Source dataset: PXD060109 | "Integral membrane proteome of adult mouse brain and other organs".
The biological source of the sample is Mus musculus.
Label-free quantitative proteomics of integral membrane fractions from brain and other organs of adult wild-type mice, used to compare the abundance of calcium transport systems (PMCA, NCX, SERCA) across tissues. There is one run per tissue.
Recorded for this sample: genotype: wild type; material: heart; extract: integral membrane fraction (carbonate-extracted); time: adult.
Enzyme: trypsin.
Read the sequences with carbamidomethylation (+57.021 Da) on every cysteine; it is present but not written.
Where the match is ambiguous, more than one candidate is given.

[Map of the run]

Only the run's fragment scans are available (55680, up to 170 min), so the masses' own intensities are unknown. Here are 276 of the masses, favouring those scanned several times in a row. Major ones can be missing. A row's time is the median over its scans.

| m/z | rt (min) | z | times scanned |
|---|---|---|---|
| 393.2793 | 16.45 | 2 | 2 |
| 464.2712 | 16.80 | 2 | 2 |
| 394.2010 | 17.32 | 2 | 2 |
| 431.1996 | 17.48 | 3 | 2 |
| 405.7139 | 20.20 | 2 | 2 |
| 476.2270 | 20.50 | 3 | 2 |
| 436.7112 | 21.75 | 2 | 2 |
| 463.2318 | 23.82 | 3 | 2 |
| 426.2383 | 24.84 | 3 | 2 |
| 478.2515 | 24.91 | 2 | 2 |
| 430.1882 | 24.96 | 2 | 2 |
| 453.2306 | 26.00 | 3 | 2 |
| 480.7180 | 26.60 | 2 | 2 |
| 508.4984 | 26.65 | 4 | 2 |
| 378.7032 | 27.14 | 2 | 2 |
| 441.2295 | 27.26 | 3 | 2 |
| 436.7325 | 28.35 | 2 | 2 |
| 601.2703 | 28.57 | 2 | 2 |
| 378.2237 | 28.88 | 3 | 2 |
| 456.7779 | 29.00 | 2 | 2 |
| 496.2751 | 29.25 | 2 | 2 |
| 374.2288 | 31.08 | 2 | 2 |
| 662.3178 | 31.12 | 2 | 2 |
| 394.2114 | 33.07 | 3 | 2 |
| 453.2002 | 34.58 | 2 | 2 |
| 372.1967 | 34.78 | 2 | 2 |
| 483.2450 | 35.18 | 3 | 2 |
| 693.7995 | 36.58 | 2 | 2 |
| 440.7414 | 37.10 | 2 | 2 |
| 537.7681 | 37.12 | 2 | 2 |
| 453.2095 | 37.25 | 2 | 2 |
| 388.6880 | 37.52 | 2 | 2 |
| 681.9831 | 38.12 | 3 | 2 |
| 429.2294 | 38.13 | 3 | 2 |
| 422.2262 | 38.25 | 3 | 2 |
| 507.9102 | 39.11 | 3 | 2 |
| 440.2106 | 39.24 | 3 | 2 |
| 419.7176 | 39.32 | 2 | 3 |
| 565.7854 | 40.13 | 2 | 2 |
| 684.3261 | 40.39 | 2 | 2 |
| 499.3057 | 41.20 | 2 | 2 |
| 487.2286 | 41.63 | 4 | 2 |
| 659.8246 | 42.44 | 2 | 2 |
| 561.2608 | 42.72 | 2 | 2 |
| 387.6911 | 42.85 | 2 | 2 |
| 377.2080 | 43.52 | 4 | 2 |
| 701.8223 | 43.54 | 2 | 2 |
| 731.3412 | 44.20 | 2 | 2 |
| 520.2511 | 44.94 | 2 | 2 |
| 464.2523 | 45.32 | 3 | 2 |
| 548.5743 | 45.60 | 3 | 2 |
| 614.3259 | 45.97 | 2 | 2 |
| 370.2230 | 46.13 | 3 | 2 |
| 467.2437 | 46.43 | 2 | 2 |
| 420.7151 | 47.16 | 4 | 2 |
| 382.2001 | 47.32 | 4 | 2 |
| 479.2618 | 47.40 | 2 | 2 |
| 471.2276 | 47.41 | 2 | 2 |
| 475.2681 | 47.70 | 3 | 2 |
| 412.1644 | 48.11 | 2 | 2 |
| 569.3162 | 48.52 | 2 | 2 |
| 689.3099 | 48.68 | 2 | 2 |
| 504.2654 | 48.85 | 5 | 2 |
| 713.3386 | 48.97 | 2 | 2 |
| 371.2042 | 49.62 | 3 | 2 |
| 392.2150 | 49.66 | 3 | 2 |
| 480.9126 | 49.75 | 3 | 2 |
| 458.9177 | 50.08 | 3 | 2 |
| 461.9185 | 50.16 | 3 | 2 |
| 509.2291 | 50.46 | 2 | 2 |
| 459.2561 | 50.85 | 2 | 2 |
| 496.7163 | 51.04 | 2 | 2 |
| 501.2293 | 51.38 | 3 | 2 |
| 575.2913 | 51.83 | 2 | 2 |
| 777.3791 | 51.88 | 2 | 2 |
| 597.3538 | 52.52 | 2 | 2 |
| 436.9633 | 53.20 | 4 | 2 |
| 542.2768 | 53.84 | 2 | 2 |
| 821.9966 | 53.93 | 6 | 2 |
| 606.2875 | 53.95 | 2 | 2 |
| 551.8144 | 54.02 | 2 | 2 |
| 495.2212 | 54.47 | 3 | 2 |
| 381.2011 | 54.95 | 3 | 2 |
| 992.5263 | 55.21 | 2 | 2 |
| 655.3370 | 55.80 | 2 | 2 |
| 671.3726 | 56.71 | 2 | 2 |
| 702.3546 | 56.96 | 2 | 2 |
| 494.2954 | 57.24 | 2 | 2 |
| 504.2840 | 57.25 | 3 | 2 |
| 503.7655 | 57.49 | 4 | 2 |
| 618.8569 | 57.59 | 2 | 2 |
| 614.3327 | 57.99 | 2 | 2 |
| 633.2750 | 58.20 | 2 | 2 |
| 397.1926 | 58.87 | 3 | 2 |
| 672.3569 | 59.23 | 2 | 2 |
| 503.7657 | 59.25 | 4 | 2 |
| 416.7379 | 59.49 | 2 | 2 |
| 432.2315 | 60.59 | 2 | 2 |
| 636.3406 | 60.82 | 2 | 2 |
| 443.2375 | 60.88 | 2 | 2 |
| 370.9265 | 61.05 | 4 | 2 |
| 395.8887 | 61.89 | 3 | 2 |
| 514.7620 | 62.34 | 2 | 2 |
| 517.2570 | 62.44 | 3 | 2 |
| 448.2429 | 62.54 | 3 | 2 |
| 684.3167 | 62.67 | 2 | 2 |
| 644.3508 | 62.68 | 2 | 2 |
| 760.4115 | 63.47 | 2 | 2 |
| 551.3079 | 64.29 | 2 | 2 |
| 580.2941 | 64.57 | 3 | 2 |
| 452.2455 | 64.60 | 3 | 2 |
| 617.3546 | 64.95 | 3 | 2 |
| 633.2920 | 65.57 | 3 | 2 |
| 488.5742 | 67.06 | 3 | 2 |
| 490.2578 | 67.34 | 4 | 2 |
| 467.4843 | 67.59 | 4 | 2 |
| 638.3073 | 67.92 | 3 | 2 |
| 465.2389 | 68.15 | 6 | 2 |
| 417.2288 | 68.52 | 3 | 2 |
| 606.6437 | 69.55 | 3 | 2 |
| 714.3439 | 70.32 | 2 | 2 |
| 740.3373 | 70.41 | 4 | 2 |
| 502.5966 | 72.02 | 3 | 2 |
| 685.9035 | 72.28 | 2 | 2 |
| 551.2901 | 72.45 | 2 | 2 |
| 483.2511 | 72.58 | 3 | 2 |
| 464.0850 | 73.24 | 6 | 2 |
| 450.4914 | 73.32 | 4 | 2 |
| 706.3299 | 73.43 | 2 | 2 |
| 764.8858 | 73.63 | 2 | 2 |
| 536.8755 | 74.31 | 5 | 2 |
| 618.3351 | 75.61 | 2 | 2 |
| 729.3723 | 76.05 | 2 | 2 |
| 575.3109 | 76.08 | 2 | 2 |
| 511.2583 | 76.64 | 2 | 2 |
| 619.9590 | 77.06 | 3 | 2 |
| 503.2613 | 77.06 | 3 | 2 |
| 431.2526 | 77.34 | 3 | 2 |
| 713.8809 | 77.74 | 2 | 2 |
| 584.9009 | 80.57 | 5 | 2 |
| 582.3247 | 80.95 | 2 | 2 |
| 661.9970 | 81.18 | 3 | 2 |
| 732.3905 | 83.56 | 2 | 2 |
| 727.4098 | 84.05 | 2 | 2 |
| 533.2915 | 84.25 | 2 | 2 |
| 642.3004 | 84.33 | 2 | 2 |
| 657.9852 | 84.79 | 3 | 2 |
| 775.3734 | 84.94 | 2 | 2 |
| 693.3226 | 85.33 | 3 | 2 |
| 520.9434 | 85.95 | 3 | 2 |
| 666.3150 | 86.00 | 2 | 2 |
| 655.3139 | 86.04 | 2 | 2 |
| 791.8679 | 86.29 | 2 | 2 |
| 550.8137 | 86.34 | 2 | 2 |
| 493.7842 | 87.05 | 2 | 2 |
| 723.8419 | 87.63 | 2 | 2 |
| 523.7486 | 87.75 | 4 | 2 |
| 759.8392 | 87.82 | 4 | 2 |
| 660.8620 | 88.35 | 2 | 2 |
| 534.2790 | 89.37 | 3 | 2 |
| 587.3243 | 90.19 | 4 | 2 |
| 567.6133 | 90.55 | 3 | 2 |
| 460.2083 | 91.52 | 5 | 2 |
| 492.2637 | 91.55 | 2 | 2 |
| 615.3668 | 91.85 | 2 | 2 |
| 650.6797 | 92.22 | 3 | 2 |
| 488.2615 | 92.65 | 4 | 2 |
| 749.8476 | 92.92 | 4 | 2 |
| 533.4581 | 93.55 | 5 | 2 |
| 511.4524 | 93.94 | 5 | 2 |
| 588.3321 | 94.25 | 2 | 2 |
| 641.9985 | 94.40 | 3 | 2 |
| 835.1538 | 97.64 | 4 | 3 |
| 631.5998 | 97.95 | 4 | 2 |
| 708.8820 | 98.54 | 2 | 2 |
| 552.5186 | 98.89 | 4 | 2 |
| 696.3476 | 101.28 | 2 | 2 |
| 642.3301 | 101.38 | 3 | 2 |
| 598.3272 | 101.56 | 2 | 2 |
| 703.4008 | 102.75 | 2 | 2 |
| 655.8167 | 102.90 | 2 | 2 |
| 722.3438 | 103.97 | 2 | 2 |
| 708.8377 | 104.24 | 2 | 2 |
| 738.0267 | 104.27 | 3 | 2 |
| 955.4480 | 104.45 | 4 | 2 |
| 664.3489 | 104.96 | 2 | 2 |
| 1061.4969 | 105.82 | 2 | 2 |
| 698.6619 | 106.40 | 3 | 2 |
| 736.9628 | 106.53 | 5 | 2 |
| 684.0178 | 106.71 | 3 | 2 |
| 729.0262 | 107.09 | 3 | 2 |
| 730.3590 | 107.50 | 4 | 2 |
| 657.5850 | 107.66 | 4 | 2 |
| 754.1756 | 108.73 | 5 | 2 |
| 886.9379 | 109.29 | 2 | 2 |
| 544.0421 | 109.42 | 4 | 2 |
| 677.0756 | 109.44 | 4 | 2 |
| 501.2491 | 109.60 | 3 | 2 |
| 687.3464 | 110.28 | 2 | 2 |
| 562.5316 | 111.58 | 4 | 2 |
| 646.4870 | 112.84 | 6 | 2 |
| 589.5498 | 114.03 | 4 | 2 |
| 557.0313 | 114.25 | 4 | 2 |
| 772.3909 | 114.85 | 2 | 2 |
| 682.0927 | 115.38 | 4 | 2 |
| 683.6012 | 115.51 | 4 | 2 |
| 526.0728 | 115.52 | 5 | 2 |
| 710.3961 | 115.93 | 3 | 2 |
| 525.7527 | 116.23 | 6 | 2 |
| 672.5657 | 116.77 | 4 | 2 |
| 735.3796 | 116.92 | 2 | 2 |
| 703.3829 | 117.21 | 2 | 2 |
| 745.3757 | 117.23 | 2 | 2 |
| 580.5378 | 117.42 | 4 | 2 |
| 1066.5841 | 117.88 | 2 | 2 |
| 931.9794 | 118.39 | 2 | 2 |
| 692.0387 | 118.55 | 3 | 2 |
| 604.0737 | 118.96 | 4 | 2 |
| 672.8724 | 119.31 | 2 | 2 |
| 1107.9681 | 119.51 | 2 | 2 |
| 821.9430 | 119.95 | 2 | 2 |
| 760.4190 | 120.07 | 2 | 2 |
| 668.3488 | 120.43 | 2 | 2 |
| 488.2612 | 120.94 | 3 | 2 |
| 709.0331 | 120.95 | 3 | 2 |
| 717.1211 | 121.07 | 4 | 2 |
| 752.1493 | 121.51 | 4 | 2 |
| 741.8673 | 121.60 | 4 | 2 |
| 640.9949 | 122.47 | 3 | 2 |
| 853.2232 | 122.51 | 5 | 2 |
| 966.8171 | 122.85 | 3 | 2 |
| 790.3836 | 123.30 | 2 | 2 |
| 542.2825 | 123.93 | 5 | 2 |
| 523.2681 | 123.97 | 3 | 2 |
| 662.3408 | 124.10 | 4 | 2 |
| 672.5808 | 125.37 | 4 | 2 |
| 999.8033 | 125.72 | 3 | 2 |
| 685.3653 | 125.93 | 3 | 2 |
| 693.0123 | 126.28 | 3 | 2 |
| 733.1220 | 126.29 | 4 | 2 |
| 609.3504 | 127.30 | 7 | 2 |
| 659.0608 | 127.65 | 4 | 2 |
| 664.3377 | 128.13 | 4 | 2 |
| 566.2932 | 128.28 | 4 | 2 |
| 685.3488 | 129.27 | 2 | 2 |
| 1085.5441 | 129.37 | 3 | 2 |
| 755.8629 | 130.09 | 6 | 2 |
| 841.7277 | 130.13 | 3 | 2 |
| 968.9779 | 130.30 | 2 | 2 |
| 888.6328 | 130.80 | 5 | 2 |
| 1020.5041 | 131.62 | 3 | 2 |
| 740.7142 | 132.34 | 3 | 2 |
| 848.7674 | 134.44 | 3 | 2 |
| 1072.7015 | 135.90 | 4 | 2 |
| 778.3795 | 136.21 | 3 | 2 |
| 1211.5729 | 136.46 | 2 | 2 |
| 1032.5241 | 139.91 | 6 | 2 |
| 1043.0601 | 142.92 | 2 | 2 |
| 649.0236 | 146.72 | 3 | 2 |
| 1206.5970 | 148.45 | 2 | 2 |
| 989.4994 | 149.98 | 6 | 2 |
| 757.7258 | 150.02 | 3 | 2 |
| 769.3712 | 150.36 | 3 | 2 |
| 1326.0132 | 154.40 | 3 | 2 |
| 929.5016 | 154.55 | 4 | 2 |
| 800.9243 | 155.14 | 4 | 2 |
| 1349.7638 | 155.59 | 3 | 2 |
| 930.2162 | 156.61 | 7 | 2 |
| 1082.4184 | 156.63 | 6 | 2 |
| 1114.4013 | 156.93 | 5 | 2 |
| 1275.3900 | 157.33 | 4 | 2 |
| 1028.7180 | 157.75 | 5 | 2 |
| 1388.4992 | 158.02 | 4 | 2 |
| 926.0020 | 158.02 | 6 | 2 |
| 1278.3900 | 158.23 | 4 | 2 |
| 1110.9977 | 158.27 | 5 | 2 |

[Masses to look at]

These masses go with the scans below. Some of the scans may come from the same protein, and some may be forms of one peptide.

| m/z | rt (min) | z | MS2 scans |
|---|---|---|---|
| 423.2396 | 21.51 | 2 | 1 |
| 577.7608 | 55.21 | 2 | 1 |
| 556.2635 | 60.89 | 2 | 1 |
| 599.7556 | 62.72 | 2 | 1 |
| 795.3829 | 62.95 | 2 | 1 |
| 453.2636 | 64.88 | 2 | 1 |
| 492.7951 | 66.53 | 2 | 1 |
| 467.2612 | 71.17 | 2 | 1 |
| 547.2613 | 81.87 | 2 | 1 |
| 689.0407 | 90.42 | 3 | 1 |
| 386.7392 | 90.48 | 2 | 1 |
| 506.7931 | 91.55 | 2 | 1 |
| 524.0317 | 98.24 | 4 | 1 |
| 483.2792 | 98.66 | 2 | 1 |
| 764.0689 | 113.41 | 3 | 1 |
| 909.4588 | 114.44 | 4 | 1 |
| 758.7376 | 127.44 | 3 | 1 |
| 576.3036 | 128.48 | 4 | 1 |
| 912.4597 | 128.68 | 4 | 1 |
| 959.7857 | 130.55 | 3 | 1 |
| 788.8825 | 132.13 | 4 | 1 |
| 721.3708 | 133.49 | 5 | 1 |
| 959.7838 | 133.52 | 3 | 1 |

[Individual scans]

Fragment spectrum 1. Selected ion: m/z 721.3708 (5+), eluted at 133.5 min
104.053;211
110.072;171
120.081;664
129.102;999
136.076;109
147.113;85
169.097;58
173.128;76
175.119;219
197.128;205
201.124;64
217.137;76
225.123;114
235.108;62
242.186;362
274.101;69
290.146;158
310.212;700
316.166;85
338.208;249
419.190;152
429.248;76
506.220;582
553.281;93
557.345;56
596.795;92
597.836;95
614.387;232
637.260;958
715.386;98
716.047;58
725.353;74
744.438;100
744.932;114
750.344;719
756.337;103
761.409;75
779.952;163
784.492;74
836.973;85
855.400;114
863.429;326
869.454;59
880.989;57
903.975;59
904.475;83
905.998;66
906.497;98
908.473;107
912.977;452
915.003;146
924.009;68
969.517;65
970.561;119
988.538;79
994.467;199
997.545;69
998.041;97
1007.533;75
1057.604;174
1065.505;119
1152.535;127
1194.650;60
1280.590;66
First choice: LKPAFIKPYGTVTAANSSFLTDGASAMLIMSEDR (98%)
From: Trifunctional enzyme subunit beta, mitochondrial (Hadhb, Q99JY0)
Explained peaks: {"immonium M": 104.053, "immonium F": 120.081, "immonium Y": 136.076, "PA internal": 169.097, "TV-CO internal": 173.128, "y1": 175.119, "b4-NH3++": 197.128, "TV internal": 201.124, "SF internal": 235.108, "b2": 242.186, "TDG internal": 274.101, "y2": 290.146, "PAF internal": 316.166, "y3": 419.190, "PAFI internal": 429.248, "y4": 506.220, "b5": 557.345, "y5": 637.260, "b14++": 744.438, "y6": 750.344, "b15++": 779.952, "b16++": 836.973, "y7": 863.429, "b18-H2O++": 915.003, "b18++": 924.009, "b19-H2O++": 988.538, "y8": 994.467, "b19++": 997.545, "b19++ iso1": 998.041, "y9": 1065.505, "y10": 1152.535, "y12": 1280.590}

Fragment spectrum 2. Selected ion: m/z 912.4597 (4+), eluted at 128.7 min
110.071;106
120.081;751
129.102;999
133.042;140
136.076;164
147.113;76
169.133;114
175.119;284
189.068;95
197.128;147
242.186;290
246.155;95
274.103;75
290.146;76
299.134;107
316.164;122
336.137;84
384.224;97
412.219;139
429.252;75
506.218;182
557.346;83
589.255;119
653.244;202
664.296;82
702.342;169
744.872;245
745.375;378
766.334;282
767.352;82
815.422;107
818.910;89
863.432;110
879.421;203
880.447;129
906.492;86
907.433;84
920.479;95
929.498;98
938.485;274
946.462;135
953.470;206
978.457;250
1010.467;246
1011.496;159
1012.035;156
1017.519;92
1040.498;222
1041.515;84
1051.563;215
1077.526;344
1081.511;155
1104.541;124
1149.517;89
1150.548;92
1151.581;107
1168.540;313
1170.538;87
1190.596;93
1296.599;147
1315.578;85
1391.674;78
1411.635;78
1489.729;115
First choice: LKPAFIKPYGTVTAANS[Formyl]SFLTDGASAMLIM[Oxidation]SEDR (10%); alternatively LKPAFIKPYGTVTAANSS[Formyl]FLTDGASAMLIM[Oxidation]SEDR (10%); alternatively LKPAFIKPYGTVTAANSSFLT[Formyl]DGASAMLIM[Oxidation]SEDR (5%); alternatively LKPAFIKPYGT[Formyl]VTAANSSFLTDGASAMLIM[Oxidation]SEDR (5%); alternatively none of these (70%)
From: Trifunctional enzyme subunit beta, mitochondrial (Hadhb, Q99JY0), if the peptide is right
Explained peaks for the first candidate: {"immonium F": 120.081, "immonium Y": 136.076, "y1": 175.119, "b4-NH3++": 197.128, "b2": 242.186, "TDG internal": 274.103, "y2": 290.146, "PAF internal": 316.164, "PAFI internal": 429.252, "y4": 506.218, "b5": 557.346, "y5-CH4SO": 589.255, "y5": 653.244, "y6-CH4SO": 702.342, "y6": 766.334, "y7-CH4SO": 815.422, "y7": 879.421, "b18-NH3++": 929.498, "y8-CH4SO": 946.462, "y8": 1010.467, "y9": 1081.511, "y10-CH4SO": 1104.541, "y10": 1168.540, "y12": 1296.599, "y13": 1411.635}

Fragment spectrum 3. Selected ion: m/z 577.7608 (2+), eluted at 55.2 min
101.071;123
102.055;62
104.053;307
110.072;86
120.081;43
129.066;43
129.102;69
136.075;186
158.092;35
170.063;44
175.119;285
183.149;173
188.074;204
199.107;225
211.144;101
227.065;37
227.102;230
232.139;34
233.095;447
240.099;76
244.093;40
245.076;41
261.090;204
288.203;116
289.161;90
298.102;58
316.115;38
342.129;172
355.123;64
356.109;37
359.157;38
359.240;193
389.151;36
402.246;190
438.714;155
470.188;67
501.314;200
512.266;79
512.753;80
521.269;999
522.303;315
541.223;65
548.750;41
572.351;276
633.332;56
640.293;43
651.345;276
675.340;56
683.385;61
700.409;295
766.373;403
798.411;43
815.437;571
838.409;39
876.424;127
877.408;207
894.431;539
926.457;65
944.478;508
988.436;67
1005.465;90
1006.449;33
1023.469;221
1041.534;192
First choice: MEQDEYALR (99%)
From: Trifunctional enzyme subunit beta, mitochondrial (Hadhb, Q99JY0)
Explained peaks: {"immonium Q": 101.071, "immonium E": 102.055, "immonium M": 104.053, "immonium Y": 136.075, "y1-NH3": 158.092, "y1": 175.119, "DE-H2O internal": 227.065, "a2": 233.095, "QD internal": 244.093, "DE internal": 245.076, "b2": 261.090, "y2": 288.203, "y3": 359.240, "b3": 389.151, "y7-H2O++": 438.714, "y4": 522.303, "y5-H2O": 633.332, "y5": 651.345, "y6": 766.373, "y7-H2O": 876.424, "y7-NH3": 877.408, "y7": 894.431, "y8-H2O": 1005.465, "y8-NH3": 1006.449, "y8": 1023.469}

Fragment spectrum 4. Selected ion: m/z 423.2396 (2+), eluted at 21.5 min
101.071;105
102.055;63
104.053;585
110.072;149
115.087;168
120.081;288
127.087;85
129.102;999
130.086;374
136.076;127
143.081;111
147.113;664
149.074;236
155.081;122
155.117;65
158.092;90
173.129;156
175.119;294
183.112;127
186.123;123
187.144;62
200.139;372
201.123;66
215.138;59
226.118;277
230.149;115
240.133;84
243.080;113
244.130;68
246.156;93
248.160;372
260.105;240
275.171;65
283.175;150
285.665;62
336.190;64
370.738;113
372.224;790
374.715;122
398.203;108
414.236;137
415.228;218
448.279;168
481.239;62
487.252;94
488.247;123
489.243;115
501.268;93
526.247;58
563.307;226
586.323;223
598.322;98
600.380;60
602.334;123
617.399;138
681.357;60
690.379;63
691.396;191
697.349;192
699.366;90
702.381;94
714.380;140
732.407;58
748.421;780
First choice: PGKDTVTK (99%)
From: Trifunctional enzyme subunit beta, mitochondrial (Hadhb, Q99JY0)
Explained peaks: {"a2": 127.087, "y1-H2O": 129.102, "y1-NH3": 130.086, "y1": 147.113, "b2": 155.081, "y2-H2O": 230.149, "y2": 248.160, "b3": 283.175, "y7++": 374.715, "b4": 398.203, "p-H2O++": 414.236, "y4": 448.279, "b5-H2O": 481.239, "y5": 563.307, "b6": 598.322, "b7-H2O": 681.357, "y6": 691.396, "b7": 699.366, "y7": 748.421}

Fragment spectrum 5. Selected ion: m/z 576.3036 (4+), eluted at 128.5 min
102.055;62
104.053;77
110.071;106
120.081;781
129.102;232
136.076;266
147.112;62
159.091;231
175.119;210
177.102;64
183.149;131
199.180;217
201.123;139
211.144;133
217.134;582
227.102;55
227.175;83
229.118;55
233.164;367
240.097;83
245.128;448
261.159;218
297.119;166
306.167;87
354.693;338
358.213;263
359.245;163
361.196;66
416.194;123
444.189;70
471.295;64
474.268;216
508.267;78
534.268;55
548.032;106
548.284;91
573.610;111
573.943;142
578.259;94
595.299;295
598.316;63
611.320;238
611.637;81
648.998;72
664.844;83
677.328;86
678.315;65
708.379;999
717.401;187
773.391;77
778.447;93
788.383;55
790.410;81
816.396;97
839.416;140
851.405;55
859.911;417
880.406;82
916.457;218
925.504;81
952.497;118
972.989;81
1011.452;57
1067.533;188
First choice: IPFLLSGTS[Formyl]YKDLMPHDLAR (50%); alternatively IPFLLSGT[Formyl]SYKDLMPHDLAR (30%); alternatively none of these (20%)
From: Trifunctional enzyme subunit beta, mitochondrial (Hadhb, Q99JY0), if the peptide is right
Explained peaks for the first candidate: {"immonium M": 104.053, "immonium H": 110.071, "immonium F": 120.081, "immonium Y": 136.076, "y1": 175.119, "a2": 183.149, "LL-CO internal": 199.180, "LS internal": 201.123, "b2": 211.144, "PF-CO internal": 217.134, "LL internal": 227.175, "DL internal": 229.118, "FL-CO internal": 233.164, "PF internal": 245.128, "FL internal": 261.159, "y5++": 306.167, "y6++": 354.693, "b3": 358.213, "b4": 471.295, "y4": 474.268, "y9++": 534.268, "y19++++": 548.032, "y19++++ iso1": 548.284, "y15+++": 573.610, "y15+++ iso1": 573.943, "y10++": 598.316, "y5": 611.320, "y17+++": 648.998, "y6": 708.379, "y14++": 816.396, "y7": 839.416, "y15-NH3++": 851.405, "y15++": 859.911, "y16++": 916.457, "y8": 952.497, "y17++": 972.989, "y9": 1067.533}

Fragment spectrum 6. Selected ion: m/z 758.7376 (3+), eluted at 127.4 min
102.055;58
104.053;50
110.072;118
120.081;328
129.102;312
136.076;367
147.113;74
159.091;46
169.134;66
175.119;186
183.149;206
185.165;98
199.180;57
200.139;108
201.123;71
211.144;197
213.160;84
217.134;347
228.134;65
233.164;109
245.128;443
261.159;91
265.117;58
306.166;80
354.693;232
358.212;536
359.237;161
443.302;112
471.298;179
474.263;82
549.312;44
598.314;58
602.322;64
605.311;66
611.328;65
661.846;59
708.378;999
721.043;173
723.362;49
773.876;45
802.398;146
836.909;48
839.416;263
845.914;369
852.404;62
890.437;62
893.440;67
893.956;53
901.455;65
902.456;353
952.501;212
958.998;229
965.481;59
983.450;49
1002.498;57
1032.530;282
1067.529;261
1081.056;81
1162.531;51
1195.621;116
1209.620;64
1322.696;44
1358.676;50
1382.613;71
First choice: IPFLLSGTSYKDLMPHDLAR (99%)
From: Trifunctional enzyme subunit beta, mitochondrial (Hadhb, Q99JY0)
Explained peaks: {"immonium M": 104.053, "immonium H": 110.072, "immonium F": 120.081, "immonium Y": 136.076, "y1": 175.119, "a2": 183.149, "LS internal": 201.123, "b2": 211.144, "PF-CO internal": 217.134, "FL-CO internal": 233.164, "PF internal": 245.128, "FL internal": 261.159, "y5++": 306.166, "y6++": 354.693, "b3": 358.212, "y3": 359.237, "a4": 443.302, "b4": 471.298, "y4": 474.263, "y10++": 598.314, "y5": 611.328, "b12++": 661.846, "y6": 708.378, "y19+++": 721.043, "y12++": 723.362, "y14++": 802.398, "y15-H2O++": 836.909, "y7": 839.416, "y15++": 845.914, "y16++": 902.456, "y8": 952.501, "y17++": 958.998, "y18++": 1032.530, "y9": 1067.529, "y19++": 1081.056, "y10": 1195.621, "b12": 1322.696, "y11": 1358.676}

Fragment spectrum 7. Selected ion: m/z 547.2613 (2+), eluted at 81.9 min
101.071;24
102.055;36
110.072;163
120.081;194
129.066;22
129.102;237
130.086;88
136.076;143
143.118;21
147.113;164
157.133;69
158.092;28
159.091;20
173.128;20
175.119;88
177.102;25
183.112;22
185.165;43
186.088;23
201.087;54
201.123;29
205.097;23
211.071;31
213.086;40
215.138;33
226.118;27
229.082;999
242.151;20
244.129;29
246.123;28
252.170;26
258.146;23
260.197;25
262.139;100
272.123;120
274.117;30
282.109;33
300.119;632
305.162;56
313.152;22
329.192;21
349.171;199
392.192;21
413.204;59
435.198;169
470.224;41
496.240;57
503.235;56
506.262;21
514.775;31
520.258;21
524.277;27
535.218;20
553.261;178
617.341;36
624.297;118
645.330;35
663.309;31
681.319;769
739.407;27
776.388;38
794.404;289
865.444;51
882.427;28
First choice: [Formyl]-EAALGAGFSDK (90%)
From: Trifunctional enzyme subunit beta, mitochondrial (Hadhb, Q99JY0)
Explained peaks: {"GA-CO internal": 101.071, "immonium E": 102.055, "immonium F": 120.081, "GA internal": 129.066, "y1-H2O": 129.102, "y1-NH3": 130.086, "y1": 147.113, "GF-CO internal": 177.102, "GAG internal": 186.088, "a2": 201.087, "GF internal": 205.097, "b2-H2O": 211.071, "b2": 229.082, "ALG internal": 242.151, "y2-H2O": 244.129, "y2": 262.139, "a3": 272.123, "b3-H2O": 282.109, "b3": 300.119, "y3": 349.171, "b4": 413.204, "b5": 470.224, "y4": 496.240, "y5": 553.261, "y6": 624.297, "y7-H2O": 663.309, "y7": 681.319, "y8-H2O": 776.388, "y8": 794.404, "y9": 865.444}

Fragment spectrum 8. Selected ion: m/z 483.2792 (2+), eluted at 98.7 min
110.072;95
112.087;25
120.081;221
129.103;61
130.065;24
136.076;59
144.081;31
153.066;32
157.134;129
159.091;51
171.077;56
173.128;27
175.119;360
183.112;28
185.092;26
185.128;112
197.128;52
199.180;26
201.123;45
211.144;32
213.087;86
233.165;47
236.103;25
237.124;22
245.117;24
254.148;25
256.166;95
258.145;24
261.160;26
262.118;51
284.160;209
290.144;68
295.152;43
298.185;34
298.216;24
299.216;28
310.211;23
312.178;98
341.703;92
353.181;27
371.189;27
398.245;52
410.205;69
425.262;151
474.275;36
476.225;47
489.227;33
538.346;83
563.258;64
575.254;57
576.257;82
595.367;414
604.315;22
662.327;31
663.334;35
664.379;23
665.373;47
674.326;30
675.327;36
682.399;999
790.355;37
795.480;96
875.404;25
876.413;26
First choice: [Formyl]-AALSGLLHR (90%)
From: Trifunctional enzyme subunit beta, mitochondrial (Hadhb, Q99JY0)
Explained peaks: {"immonium H": 110.072, "immonium R-NH3": 112.087, "b2-H2O": 153.066, "AL-CO internal": 157.134, "b2": 171.077, "LS-CO internal": 173.128, "y1": 175.119, "LS-H2O internal": 183.112, "AL internal": 185.128, "LS internal": 201.123, "a3": 256.166, "LSG internal": 258.145, "y4-NH3++": 261.160, "b3": 284.160, "y2-NH3": 295.152, "y5++": 298.185, "y2": 312.178, "y6++": 341.703, "b4-H2O": 353.181, "b4": 371.189, "y7++": 398.245, "b5-H2O": 410.205, "y3": 425.262, "p-H2O++": 474.275, "y4": 538.346, "y5": 595.367, "y6-NH3": 665.373, "y6": 682.399, "y7": 795.480}

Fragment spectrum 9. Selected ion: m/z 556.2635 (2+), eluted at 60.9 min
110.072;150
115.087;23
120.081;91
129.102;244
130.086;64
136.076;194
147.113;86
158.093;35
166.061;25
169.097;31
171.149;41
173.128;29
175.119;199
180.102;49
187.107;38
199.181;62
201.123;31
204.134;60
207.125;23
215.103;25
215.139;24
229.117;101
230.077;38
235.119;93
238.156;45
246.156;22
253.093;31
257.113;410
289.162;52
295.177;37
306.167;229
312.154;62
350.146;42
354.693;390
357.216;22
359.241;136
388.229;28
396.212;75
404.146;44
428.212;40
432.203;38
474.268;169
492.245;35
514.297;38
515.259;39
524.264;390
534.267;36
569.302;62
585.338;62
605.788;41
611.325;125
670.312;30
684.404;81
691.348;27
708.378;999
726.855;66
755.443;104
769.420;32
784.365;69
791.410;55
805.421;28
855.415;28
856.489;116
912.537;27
Relative to scan 6, this peptide measures about 1162.68 Da lighter. The peaks in common include scan 6's y1, y3, y4, y5, y5++, y6 and y6++.
First choice: [Formyl]-DLM[Oxidation]PHDLAR (85%); alternatively none of these (15%)
From: Trifunctional enzyme subunit beta, mitochondrial (Hadhb, Q99JY0)
Explained peaks: {"immonium H": 110.072, "y1-NH3": 158.093, "y1": 175.119, "PH-CO internal": 207.125, "a2": 229.117, "PH internal": 235.119, "y2": 246.156, "HD internal": 253.093, "b2": 257.113, "y5++": 306.167, "PHD internal": 350.146, "y6++": 354.693, "y3": 359.241, "y7-CH4SO++": 396.212, "b3": 404.146, "y7++": 428.212, "y4": 474.268, "p-CH4SO++": 524.264, "PHDLA internal": 534.267, "y5": 611.325, "y6-NH3": 691.348, "y6": 708.378, "y7": 855.415}

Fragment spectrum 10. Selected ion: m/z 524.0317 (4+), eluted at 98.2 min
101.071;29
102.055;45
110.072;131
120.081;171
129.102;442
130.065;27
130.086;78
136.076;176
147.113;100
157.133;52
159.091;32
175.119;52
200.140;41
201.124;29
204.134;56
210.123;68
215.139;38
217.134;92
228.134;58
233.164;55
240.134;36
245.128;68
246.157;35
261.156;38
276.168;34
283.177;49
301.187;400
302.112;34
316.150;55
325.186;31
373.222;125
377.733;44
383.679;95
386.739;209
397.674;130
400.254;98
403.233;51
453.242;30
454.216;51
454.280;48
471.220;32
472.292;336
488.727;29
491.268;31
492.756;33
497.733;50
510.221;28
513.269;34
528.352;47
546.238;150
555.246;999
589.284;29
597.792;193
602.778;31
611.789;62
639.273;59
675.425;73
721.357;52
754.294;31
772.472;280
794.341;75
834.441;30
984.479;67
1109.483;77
First choice: [Formyl]-KAQDEGHLSDIVPFKVPGK (75%); alternatively none of these (25%)
From: Trifunctional enzyme subunit beta, mitochondrial (Hadhb, Q99JY0), if the peptide is right
Explained peaks: {"immonium Q": 101.071, "immonium E": 102.055, "immonium H": 110.072, "immonium F": 120.081, "a1": 129.102, "y1-NH3": 130.086, "y1": 147.113, "a2": 200.140, "LS internal": 201.124, "y2": 204.134, "b2-H2O": 210.123, "PF-CO internal": 217.134, "b2": 228.134, "PF internal": 245.128, "FK internal": 276.168, "y3-H2O": 283.177, "y3": 301.187, "LSD internal": 316.150, "PFK internal": 373.222, "y7++": 386.739, "b7++": 397.674, "y4": 400.254, "b8++": 454.216, "b4": 471.220, "VPFK internal": 472.292, "b9-H2O++": 488.727, "b9++": 497.733, "y5": 528.352, "b10-H2O++": 546.238, "b10++": 555.246, "b11-H2O++": 602.778, "b11++": 611.789, "b6-H2O": 639.273, "y6": 675.425, "y7": 772.472, "b7": 794.341, "b10": 1109.483}

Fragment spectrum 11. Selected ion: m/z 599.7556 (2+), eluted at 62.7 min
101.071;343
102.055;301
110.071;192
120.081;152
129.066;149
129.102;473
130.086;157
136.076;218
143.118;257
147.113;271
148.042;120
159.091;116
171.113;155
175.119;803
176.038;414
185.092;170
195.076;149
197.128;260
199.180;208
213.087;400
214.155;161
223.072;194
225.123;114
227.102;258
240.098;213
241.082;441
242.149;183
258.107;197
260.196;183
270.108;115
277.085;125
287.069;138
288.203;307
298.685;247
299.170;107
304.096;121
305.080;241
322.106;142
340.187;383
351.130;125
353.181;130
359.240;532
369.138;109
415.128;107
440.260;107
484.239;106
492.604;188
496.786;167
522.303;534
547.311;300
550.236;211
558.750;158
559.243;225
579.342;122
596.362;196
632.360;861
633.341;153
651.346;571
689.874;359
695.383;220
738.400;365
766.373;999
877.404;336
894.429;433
Against scan 3, the neutral mass is about 43.99 Da heavier. The peaks in common include scan 3's y1, y2, y3, y4, y5, y6 and y7. Moved by the same mass: scan 3's b2 to 305.080.
First choice: [Formyl]-M[Oxidation]EQDEYALR (85%); alternatively none of these (15%)
From: Trifunctional enzyme subunit beta, mitochondrial (Hadhb, Q99JY0)
Explained peaks: {"immonium Q": 101.071, "immonium E": 102.055, "immonium Y": 136.076, "a1": 148.042, "y1": 175.119, "b1": 176.038, "b2-CH4SO": 241.082, "a2": 277.085, "b2-H2O": 287.069, "y2": 288.203, "b2": 305.080, "y3": 359.240, "b3-CH4SO": 369.138, "b3-H2O": 415.128, "y4": 522.303, "y5-H2O": 633.341, "y5": 651.346, "y6": 766.373, "y7-NH3": 877.404, "y7": 894.429}

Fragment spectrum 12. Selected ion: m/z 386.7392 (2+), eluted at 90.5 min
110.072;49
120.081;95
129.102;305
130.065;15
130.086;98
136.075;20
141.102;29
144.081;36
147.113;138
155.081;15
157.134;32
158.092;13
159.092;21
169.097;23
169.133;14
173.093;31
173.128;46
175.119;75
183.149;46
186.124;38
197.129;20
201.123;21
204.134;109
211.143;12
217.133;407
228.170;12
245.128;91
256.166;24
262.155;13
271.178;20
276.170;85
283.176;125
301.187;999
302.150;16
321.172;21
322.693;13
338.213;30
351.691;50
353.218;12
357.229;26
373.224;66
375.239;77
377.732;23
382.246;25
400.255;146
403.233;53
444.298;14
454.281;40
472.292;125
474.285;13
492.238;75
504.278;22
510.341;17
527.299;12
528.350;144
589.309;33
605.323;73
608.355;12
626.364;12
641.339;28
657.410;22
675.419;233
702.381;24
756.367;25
First choice: PFKVPGK (99%)
From: Trifunctional enzyme subunit beta, mitochondrial (Hadhb, Q99JY0)
Explained peaks: {"immonium F": 120.081, "y1-H2O": 129.102, "y1-NH3": 130.086, "y1": 147.113, "PG internal": 155.081, "VP-CO internal": 169.133, "y2-H2O": 186.124, "VP internal": 197.129, "y2": 204.134, "a2": 217.133, "KV internal": 228.170, "b2": 245.128, "y5-NH3++": 256.166, "b5-H2O++": 276.170, "y3-H2O": 283.176, "y3": 301.187, "y6++": 338.213, "b3": 373.224, "FKV internal": 375.239, "p-H2O++": 377.732, "y4-H2O": 382.246, "y4": 400.255, "a4": 444.298, "b4-H2O": 454.281, "b4": 472.292, "y5": 528.350, "b6-H2O": 608.355, "b6": 626.364, "y6": 675.419}

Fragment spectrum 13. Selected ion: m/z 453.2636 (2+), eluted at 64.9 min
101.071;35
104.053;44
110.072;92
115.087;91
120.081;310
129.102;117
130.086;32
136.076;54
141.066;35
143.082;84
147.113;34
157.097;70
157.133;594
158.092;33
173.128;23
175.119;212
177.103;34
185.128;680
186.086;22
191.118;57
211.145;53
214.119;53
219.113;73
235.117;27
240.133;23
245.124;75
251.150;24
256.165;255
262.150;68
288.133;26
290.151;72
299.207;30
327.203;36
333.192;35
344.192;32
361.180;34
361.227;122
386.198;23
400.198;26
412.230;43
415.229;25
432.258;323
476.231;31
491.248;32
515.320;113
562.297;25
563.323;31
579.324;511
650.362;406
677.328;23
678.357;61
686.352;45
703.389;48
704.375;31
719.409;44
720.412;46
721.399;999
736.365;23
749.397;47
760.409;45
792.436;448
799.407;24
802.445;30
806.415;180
First choice: LAAAFAVSR (99%)
From: Trifunctional enzyme subunit beta, mitochondrial (Hadhb, Q99JY0)
Explained peaks: {"AA-CO internal": 115.087, "immonium F": 120.081, "AA internal": 143.082, "a2": 157.133, "y1-NH3": 158.092, "y1": 175.119, "b2": 185.128, "AF-CO internal": 191.118, "AAA internal": 214.119, "AF internal": 219.113, "y2-NH3": 245.124, "b3": 256.165, "y2": 262.150, "AAF internal": 290.151, "a4": 299.207, "b4": 327.203, "y3-NH3": 344.192, "y4-NH3": 415.229, "y4": 432.258, "y5-NH3": 562.297, "y5": 579.324, "y6": 650.362, "y7-H2O": 703.389, "y7-NH3": 704.375, "y7": 721.399, "y8": 792.436}

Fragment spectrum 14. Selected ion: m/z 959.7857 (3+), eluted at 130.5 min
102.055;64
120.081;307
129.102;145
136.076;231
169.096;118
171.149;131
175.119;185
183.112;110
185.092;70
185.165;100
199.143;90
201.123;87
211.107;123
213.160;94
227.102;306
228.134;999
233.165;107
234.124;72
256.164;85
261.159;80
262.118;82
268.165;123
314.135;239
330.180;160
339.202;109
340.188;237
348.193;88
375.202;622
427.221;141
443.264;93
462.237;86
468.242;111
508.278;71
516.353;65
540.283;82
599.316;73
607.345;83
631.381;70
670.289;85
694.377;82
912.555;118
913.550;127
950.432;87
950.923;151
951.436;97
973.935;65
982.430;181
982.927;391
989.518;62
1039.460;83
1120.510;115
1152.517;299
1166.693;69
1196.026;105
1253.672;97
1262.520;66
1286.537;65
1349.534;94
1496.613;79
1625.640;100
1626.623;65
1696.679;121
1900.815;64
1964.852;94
First choice: LNFLSPELPAVAEFSTNETM[Oxidation]GHS[Formyl]ADR (35%); alternatively none of these (65%)
From: Trifunctional enzyme subunit beta, mitochondrial (Hadhb, Q99JY0), if the peptide is right
Explained peaks: {"immonium E": 102.055, "immonium F": 120.081, "y1": 175.119, "b2-NH3": 211.107, "b2": 228.134, "PAV internal": 268.165, "SPE internal": 314.135, "FLS-H2O internal": 330.180, "PAVA internal": 339.202, "PEL internal": 340.188, "FLS internal": 348.193, "b3": 375.202, "LSPE internal": 427.221, "NFLS internal": 462.237, "PAVAE internal": 468.242, "PELPA internal": 508.278, "PELPAV internal": 607.345, "y6": 670.289, "y18-CH4SO++": 950.432, "y18++": 982.430, "y18++ iso1": 982.927, "y11": 1262.520, "y12": 1349.534, "y13": 1496.613, "y14": 1625.640, "y15": 1696.679}

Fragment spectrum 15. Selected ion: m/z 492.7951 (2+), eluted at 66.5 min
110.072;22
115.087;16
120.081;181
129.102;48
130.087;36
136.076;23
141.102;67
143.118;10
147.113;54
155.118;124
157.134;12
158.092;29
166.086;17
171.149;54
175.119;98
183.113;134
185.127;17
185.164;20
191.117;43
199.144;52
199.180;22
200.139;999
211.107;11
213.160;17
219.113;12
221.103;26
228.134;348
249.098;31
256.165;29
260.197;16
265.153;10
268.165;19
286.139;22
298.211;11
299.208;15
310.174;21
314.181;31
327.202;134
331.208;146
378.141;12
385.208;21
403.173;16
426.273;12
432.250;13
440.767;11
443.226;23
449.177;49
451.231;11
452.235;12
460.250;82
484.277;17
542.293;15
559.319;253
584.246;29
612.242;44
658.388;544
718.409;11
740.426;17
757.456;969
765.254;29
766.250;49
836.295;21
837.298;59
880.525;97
First choice: NIVVVEGVR (99%)
From: Trifunctional enzyme subunit beta, mitochondrial (Hadhb, Q99JY0)
Explained peaks: {"y1-NH3": 158.092, "VV-CO internal": 171.149, "y1": 175.119, "IV-CO internal": 185.164, "VV internal": 199.144, "a2": 200.139, "b2-NH3": 211.107, "IV internal": 213.160, "b2": 228.134, "VEG internal": 286.139, "VVV internal": 298.211, "a3": 299.208, "b3-NH3": 310.174, "y3-NH3": 314.181, "b3": 327.202, "y3": 331.208, "VVEG internal": 385.208, "b4": 426.273, "y4-NH3": 443.226, "y4": 460.250, "p-NH3++": 484.277, "y5-NH3": 542.293, "y5": 559.319, "y6": 658.388, "y7-NH3": 740.426, "y7": 757.456}

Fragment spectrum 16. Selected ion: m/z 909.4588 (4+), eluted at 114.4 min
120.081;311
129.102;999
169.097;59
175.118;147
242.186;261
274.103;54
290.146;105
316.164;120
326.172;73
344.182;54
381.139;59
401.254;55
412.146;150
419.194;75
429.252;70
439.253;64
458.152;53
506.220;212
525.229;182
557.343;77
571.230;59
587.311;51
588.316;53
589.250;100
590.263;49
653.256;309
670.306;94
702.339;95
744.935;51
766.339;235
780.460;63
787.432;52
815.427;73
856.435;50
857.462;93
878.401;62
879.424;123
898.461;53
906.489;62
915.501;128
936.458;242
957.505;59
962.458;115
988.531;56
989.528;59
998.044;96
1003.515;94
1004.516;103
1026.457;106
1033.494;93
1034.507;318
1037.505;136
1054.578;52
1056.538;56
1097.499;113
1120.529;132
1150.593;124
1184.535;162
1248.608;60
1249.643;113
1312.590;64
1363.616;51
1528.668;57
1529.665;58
Relative to scan 1, the neutral mass is about 31.99 Da heavier. The peaks in common include scan 1's b2, b5, y1, y2, y3 and y4. Shifted by that mass: scan 1's y8 to 1026.457, y9 to 1097.499, y10 to 1184.535, y12 to 1312.590.
First choice: LKPAFIKPYGTVTAANSSFLTDGASAM[Oxidation]LIM[Oxidation]SEDR (90%)
From: Trifunctional enzyme subunit beta, mitochondrial (Hadhb, Q99JY0)
Explained peaks: {"immonium F": 120.081, "y1": 175.118, "b2": 242.186, "TDG internal": 274.103, "y2": 290.146, "PAF internal": 316.164, "y3": 419.194, "PAFI internal": 429.252, "y4": 506.220, "b5": 557.343, "y5": 653.256, "y6-CH4SO": 702.339, "y6": 766.339, "y7-CH4SO": 815.427, "y7": 879.424, "b18-NH3++": 915.501, "y8-CH4SO": 962.458, "b19-H2O++": 988.531, "y8": 1026.457, "y9-CH4SO": 1033.494, "y9": 1097.499, "y10-CH4SO": 1120.529, "y10": 1184.535, "y12": 1312.590, "y13-CH4SO": 1363.616, "y14": 1528.668, "y14 iso1": 1529.665}

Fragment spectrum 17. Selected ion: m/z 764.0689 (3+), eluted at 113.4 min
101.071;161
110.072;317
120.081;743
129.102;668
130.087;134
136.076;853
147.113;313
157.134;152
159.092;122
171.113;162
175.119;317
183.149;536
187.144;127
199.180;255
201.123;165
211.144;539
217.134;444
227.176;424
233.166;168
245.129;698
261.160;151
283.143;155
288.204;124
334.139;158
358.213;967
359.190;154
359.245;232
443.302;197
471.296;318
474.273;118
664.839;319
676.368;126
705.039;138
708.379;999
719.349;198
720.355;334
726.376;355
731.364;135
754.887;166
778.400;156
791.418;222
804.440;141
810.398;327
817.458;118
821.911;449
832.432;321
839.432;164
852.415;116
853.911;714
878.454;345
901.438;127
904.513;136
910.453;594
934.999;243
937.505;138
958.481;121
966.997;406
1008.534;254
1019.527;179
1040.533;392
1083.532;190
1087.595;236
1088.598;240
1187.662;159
Against scan 6, this peptide measures about 15.99 Da heavier. Shared peaks include that scan's b2, b3, b4, y1, y3, y4 and y6. Shifted by that mass, divided by the ion's charge: that scan's y9 to 1083.532, y12++ to 731.364, y14++ to 810.398, y15++ to 853.911, y16++ to 910.453.
First choice: IPFLLSGTSYKDLM[Oxidation]PHDLAR (99%)
From: Trifunctional enzyme subunit beta, mitochondrial (Hadhb, Q99JY0)
Explained peaks: {"immonium H": 110.072, "immonium F": 120.081, "immonium Y": 136.076, "y1": 175.119, "a2": 183.149, "LL-CO internal": 199.180, "LS internal": 201.123, "b2": 211.144, "PF-CO internal": 217.134, "LL internal": 227.176, "FL-CO internal": 233.166, "PF internal": 245.129, "FL internal": 261.160, "b3": 358.213, "LSGT internal": 359.190, "y3": 359.245, "a4": 443.302, "b4": 471.296, "y4": 474.273, "y6": 708.379, "y19+++": 726.376, "y12++": 731.364, "y14-CH4SO++": 778.400, "y7-CH4SO": 791.418, "y14++": 810.398, "y15-CH4SO++": 821.911, "y15++": 853.911, "y16-CH4SO++": 878.454, "y16-H2O++": 901.438, "y16++": 910.453, "y17-CH4SO++": 934.999, "y17-NH3++": 958.481, "y17++": 966.997, "y18-CH4SO++": 1008.534, "y9-CH4SO": 1019.527, "y18++": 1040.533, "y9": 1083.532}

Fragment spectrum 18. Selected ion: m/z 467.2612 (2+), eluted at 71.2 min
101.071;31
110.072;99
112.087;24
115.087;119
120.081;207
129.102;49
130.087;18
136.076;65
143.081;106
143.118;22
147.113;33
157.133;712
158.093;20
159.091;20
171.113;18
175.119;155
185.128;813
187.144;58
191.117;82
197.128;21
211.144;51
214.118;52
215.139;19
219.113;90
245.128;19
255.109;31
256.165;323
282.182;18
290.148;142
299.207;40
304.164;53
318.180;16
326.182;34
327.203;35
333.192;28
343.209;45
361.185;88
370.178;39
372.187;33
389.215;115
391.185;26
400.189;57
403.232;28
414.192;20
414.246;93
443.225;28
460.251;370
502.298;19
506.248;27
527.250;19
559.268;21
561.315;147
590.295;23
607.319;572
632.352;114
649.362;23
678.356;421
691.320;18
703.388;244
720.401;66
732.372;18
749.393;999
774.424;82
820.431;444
Relative to scan 13, the neutral mass is about 28.00 Da heavier. Shared peaks include scan 13's b2, b3, b4 and y1. Moved by the same mass: that scan's y2 to 290.148, y4 to 460.251, y5 to 607.319, y6 to 678.356, y7 to 749.393.
First choice: LAAAFAVS[Formyl]R (90%)
From: Trifunctional enzyme subunit beta, mitochondrial (Hadhb, Q99JY0)
Explained peaks: {"immonium R-NH3": 112.087, "AA-CO internal": 115.087, "immonium F": 120.081, "AA internal": 143.081, "AV-CO internal": 143.118, "a2": 157.133, "y1-NH3": 158.093, "AV internal": 171.113, "y1": 175.119, "b2": 185.128, "AF-CO internal": 191.117, "AAA internal": 214.118, "AF internal": 219.113, "b3": 256.165, "y2": 290.148, "a4": 299.207, "y5++": 304.164, "FAV internal": 318.180, "b4": 327.203, "AAAF internal": 361.185, "y3-NH3": 372.187, "y3": 389.215, "y4-NH3": 443.225, "y4": 460.251, "y5-NH3": 590.295, "y5": 607.319, "y6": 678.356, "y7-NH3": 732.372, "y7": 749.393, "y8": 820.431}

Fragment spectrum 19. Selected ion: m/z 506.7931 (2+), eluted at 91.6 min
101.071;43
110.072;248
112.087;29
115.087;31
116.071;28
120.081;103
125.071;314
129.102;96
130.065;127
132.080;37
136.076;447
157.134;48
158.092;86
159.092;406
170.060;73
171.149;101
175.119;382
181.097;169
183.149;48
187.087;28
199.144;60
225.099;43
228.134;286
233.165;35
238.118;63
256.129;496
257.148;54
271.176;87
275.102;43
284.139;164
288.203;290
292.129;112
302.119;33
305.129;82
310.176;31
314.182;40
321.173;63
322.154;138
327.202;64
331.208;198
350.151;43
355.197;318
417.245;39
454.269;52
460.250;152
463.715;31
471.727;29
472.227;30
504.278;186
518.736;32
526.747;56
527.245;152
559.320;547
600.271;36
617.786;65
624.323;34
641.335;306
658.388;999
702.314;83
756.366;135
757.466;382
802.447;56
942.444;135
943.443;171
Relative to scan 15, the neutral mass is about 28.00 Da heavier. Shared peaks include scan 15's y1, y3, y4, y5 and y6. Moved by the same mass: scan 15's b2 to 256.129, b3 to 355.197, b4 to 454.269.
First choice: [Formyl]-NIVVVEGVR (85%); alternatively none of these (15%)
From: Trifunctional enzyme subunit beta, mitochondrial (Hadhb, Q99JY0)
Explained peaks: {"immonium R-NH3": 112.087, "y1-NH3": 158.092, "VV-CO internal": 171.149, "y1": 175.119, "VV internal": 199.144, "a2": 228.134, "b2-H2O": 238.118, "b2": 256.129, "y3-NH3": 314.182, "a3": 327.202, "y3": 331.208, "b3": 355.197, "b4": 454.269, "y4": 460.250, "y5": 559.320, "y6": 658.388}

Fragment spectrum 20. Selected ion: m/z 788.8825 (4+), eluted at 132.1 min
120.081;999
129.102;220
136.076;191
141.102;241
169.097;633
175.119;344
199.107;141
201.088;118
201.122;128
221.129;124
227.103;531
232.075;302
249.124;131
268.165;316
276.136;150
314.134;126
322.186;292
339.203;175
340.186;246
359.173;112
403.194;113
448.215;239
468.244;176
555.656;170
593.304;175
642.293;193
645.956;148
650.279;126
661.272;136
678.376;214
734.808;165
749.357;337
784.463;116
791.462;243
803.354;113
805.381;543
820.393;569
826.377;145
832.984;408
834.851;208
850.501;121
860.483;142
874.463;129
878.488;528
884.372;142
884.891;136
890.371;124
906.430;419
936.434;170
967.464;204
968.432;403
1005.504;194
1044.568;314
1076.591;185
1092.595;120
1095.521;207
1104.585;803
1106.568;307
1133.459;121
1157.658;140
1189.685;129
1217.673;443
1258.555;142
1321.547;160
First choice: FRLNFLSPELPAVAEFSTNETM[Oxidation]GHSADR (99%)
From: Trifunctional enzyme subunit beta, mitochondrial (Hadhb, Q99JY0)
Explained peaks: {"immonium F": 120.081, "y1": 175.119, "PAV internal": 268.165, "SPE internal": 314.134, "PAVA internal": 339.203, "PEL internal": 340.186, "y4": 448.215, "PAVAE internal": 468.244, "y6": 642.293, "y18+++": 645.956, "y12++": 661.272, "b5": 678.376, "y13++": 734.808, "b6": 791.462, "y8-CH4SO": 826.377, "y15++": 834.851, "b7-H2O": 860.483, "b7": 878.488, "y16++": 884.372, "y8": 890.371, "y18-CH4SO++": 936.434, "y18++": 968.432, "a9": 1076.591, "b9": 1104.585, "y10": 1133.459, "b10": 1217.673, "y12": 1321.547}

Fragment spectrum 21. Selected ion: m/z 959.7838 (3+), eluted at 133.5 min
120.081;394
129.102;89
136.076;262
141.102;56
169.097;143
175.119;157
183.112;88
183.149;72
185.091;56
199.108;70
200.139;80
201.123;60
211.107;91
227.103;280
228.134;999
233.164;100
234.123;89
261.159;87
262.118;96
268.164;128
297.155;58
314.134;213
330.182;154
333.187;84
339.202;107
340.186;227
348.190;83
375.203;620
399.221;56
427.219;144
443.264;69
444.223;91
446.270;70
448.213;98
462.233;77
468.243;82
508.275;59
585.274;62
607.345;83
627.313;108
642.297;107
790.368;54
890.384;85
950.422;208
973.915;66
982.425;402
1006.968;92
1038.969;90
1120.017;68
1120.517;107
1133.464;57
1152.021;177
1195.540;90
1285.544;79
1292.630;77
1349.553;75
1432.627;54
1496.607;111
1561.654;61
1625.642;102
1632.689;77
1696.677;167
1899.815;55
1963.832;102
Relative to scan 20, this peptide measures about 275.17 Da lighter. Shared peaks include that scan's y1, y4, y6, y8 and y10.
First choice: LNFLSPELPAVAEFS[Formyl]TNETM[Oxidation]GHSADR (55%); alternatively LNFLSPELPAVAEFST[Formyl]NETM[Oxidation]GHSADR (30%)
From: Trifunctional enzyme subunit beta, mitochondrial (Hadhb, Q99JY0)
Explained peaks for the first candidate: {"immonium F": 120.081, "PA-CO internal": 141.102, "PA internal": 169.097, "y1": 175.119, "LS-H2O internal": 183.112, "SP internal": 185.091, "PE-CO internal": 199.108, "a2": 200.139, "LS internal": 201.123, "b2-NH3": 211.107, "PE internal": 227.103, "b2": 228.134, "FL-CO internal": 233.164, "NF-CO internal": 234.123, "FL internal": 261.159, "NF internal": 262.118, "PAV internal": 268.164, "SPE internal": 314.134, "FLS-H2O internal": 330.182, "PAVA internal": 339.202, "PEL internal": 340.186, "FLS internal": 348.190, "b3": 375.203, "LSPE internal": 427.219, "y4": 448.213, "NFLS internal": 462.233, "PAVAE internal": 468.243, "PELPA internal": 508.275, "y5": 585.274, "PELPAV internal": 607.345, "y6": 642.297, "y8": 890.384, "y18-CH4SO++": 950.422, "y18-NH3++": 973.915, "y18++": 982.425, "y19-CH4SO++": 1006.968, "y19++": 1038.969, "y21-CH4SO++": 1120.017, "y21-CH4SO++ iso1": 1120.517, "y10": 1133.464, "y21++": 1152.021, "y22++": 1195.540, "y12-CH4SO": 1285.544, "y12": 1349.553, "y13": 1496.607, "y14-CH4SO": 1561.654, "y14": 1625.642, "y15-CH4SO": 1632.689, "y15": 1696.677, "y18": 1963.832}

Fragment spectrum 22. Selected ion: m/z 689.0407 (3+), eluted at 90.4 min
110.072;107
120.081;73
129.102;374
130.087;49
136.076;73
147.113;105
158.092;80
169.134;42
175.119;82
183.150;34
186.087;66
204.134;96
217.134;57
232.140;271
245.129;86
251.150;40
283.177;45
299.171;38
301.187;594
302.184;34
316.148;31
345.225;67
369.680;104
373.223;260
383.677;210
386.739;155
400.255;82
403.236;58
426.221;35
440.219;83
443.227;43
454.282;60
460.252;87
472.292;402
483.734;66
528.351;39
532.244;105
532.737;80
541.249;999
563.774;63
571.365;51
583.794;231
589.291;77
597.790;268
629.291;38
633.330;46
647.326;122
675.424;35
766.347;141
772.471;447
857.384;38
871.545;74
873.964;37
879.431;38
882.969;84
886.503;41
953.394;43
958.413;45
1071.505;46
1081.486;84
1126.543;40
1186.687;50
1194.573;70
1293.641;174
Compared with scan 12, this peptide measures about 1292.64 Da heavier. Shared peaks include scan 12's y1, y2, y3, y4, y5 and y6.
First choice: KAQDEGHLSDIVPFKVPGK (99%)
From: Trifunctional enzyme subunit beta, mitochondrial (Hadhb, Q99JY0)
Explained peaks: {"immonium H": 110.072, "immonium F": 120.081, "y1-H2O": 129.102, "y1-NH3": 130.087, "y1": 147.113, "y2": 204.134, "PF-CO internal": 217.134, "PF internal": 245.129, "HL internal": 251.150, "y3-H2O": 283.177, "y3": 301.187, "LSD internal": 316.148, "PFK internal": 373.223, "b7++": 383.677, "y7++": 386.739, "y4": 400.255, "b8++": 440.219, "b4": 443.227, "VPFK internal": 472.292, "b9++": 483.734, "y5": 528.351, "b10-H2O++": 532.244, "b10-NH3++": 532.737, "b10++": 541.249, "b11++": 597.790, "b6": 629.291, "b12++": 647.326, "y6": 675.424, "b7": 766.347, "y7": 772.471, "y8": 871.545, "b16-H2O++": 873.964, "b8": 879.431, "b16++": 882.969, "b10": 1081.486, "y11": 1186.687, "b11": 1194.573, "b12": 1293.641}

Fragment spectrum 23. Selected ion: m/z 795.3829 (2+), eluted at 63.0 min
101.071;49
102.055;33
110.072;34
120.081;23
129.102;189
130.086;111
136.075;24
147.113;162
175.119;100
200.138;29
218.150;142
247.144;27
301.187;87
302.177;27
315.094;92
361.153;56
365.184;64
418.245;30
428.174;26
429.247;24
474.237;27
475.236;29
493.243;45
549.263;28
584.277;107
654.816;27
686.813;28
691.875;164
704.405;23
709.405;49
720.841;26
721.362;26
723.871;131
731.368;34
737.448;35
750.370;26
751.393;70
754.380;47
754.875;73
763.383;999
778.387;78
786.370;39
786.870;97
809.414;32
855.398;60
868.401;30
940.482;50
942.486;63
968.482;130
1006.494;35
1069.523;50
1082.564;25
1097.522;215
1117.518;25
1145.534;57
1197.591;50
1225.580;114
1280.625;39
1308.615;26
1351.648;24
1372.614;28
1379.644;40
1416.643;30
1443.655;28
First choice: [Formyl]-DNGIRPSSLEQM[Oxidation]AK (85%); alternatively none of these (15%)
From: Trifunctional enzyme subunit beta, mitochondrial (Hadhb, Q99JY0)
Explained peaks: {"immonium Q": 101.071, "immonium E": 102.055, "y1-H2O": 129.102, "y1-NH3": 130.086, "y1": 147.113, "y2-H2O": 200.138, "y2": 218.150, "y3-CH4SO": 301.187, "b3": 315.094, "y3": 365.184, "b4": 428.174, "y4-CH4SO": 429.247, "y4-H2O": 475.236, "y4": 493.243, "b10++": 549.263, "b5": 584.277, "b12++": 686.813, "y13-CH4SO++": 691.875, "y13++": 723.871, "p-CH4SO++": 763.383, "p-H2O++": 786.370, "p-NH3++": 786.870, "b8": 855.398, "a9": 940.482, "y9-CH4SO": 942.486, "b9": 968.482, "y9": 1006.494, "a10": 1069.523, "b10": 1097.522, "a11": 1197.591, "b11": 1225.580, "b12-CH4SO": 1308.615, "b12": 1372.614, "b13": 1443.655}

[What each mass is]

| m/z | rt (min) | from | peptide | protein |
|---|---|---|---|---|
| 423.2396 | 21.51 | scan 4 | PGKDTVTK | Hadhb |
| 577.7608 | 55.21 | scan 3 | MEQDEYALR | Hadhb |
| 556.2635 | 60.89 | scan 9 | [Formyl]-DLM[Oxidation]PHDLAR | Hadhb |
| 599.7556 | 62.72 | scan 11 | [Formyl]-M[Oxidation]EQDEYALR | Hadhb |
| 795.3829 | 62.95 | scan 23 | [Formyl]-DNGIRPSSLEQM[Oxidation]AK | Hadhb |
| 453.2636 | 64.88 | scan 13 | LAAAFAVSR | Hadhb |
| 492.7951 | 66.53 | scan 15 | NIVVVEGVR | Hadhb |
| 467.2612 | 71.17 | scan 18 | LAAAFAVS[Formyl]R | Hadhb |
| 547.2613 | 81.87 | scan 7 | [Formyl]-EAALGAGFSDK | Hadhb |
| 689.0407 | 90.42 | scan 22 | KAQDEGHLSDIVPFKVPGK | Hadhb |
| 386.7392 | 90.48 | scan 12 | PFKVPGK | Hadhb |
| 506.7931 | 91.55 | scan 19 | [Formyl]-NIVVVEGVR | Hadhb |
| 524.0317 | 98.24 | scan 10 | [Formyl]-KAQDEGHLSDIVPFKVPGK (uncertain) | Hadhb, if the peptide is right |
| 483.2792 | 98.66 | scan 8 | [Formyl]-AALSGLLHR | Hadhb |
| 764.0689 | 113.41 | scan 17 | IPFLLSGTSYKDLM[Oxidation]PHDLAR | Hadhb |
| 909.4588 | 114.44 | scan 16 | LKPAFIKPYGTVTAANSSFLTDGASAM[Oxidation]LIM[Oxidation]SEDR | Hadhb |
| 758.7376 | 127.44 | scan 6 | IPFLLSGTSYKDLMPHDLAR | Hadhb |
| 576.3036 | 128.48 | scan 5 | IPFLLSGTS[Formyl]YKDLMPHDLAR (uncertain) | Hadhb, if the peptide is right |
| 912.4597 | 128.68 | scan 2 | LKPAFIKPYGTVTAANS[Formyl]SFLTDGASAMLIM[Oxidation]SEDR (only a guess) | Hadhb, if the peptide is right |
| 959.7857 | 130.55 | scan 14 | LNFLSPELPAVAEFSTNETM[Oxidation]GHS[Formyl]ADR (only a guess) | Hadhb, if the peptide is right |
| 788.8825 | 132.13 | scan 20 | FRLNFLSPELPAVAEFSTNETM[Oxidation]GHSADR | Hadhb |
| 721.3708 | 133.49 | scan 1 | LKPAFIKPYGTVTAANSSFLTDGASAMLIMSEDR | Hadhb |
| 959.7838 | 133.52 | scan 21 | LNFLSPELPAVAEFS[Formyl]TNETM[Oxidation]GHSADR (site uncertain) | Hadhb |

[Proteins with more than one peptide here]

- Scans 1, 3, 4, 6, 7, 8, 9, 11, 12, 13, 15, 16, 17, 18, 19, 20, 21, 22 and 23: 14 peptides of Trifunctional enzyme subunit beta, mitochondrial (Hadhb, Q99JY0). These scans cover residues 54-91, 119-129, 203-248 and 255-326 of its 475 residues. Scans 2, 5, 10 and 14 may belong here too.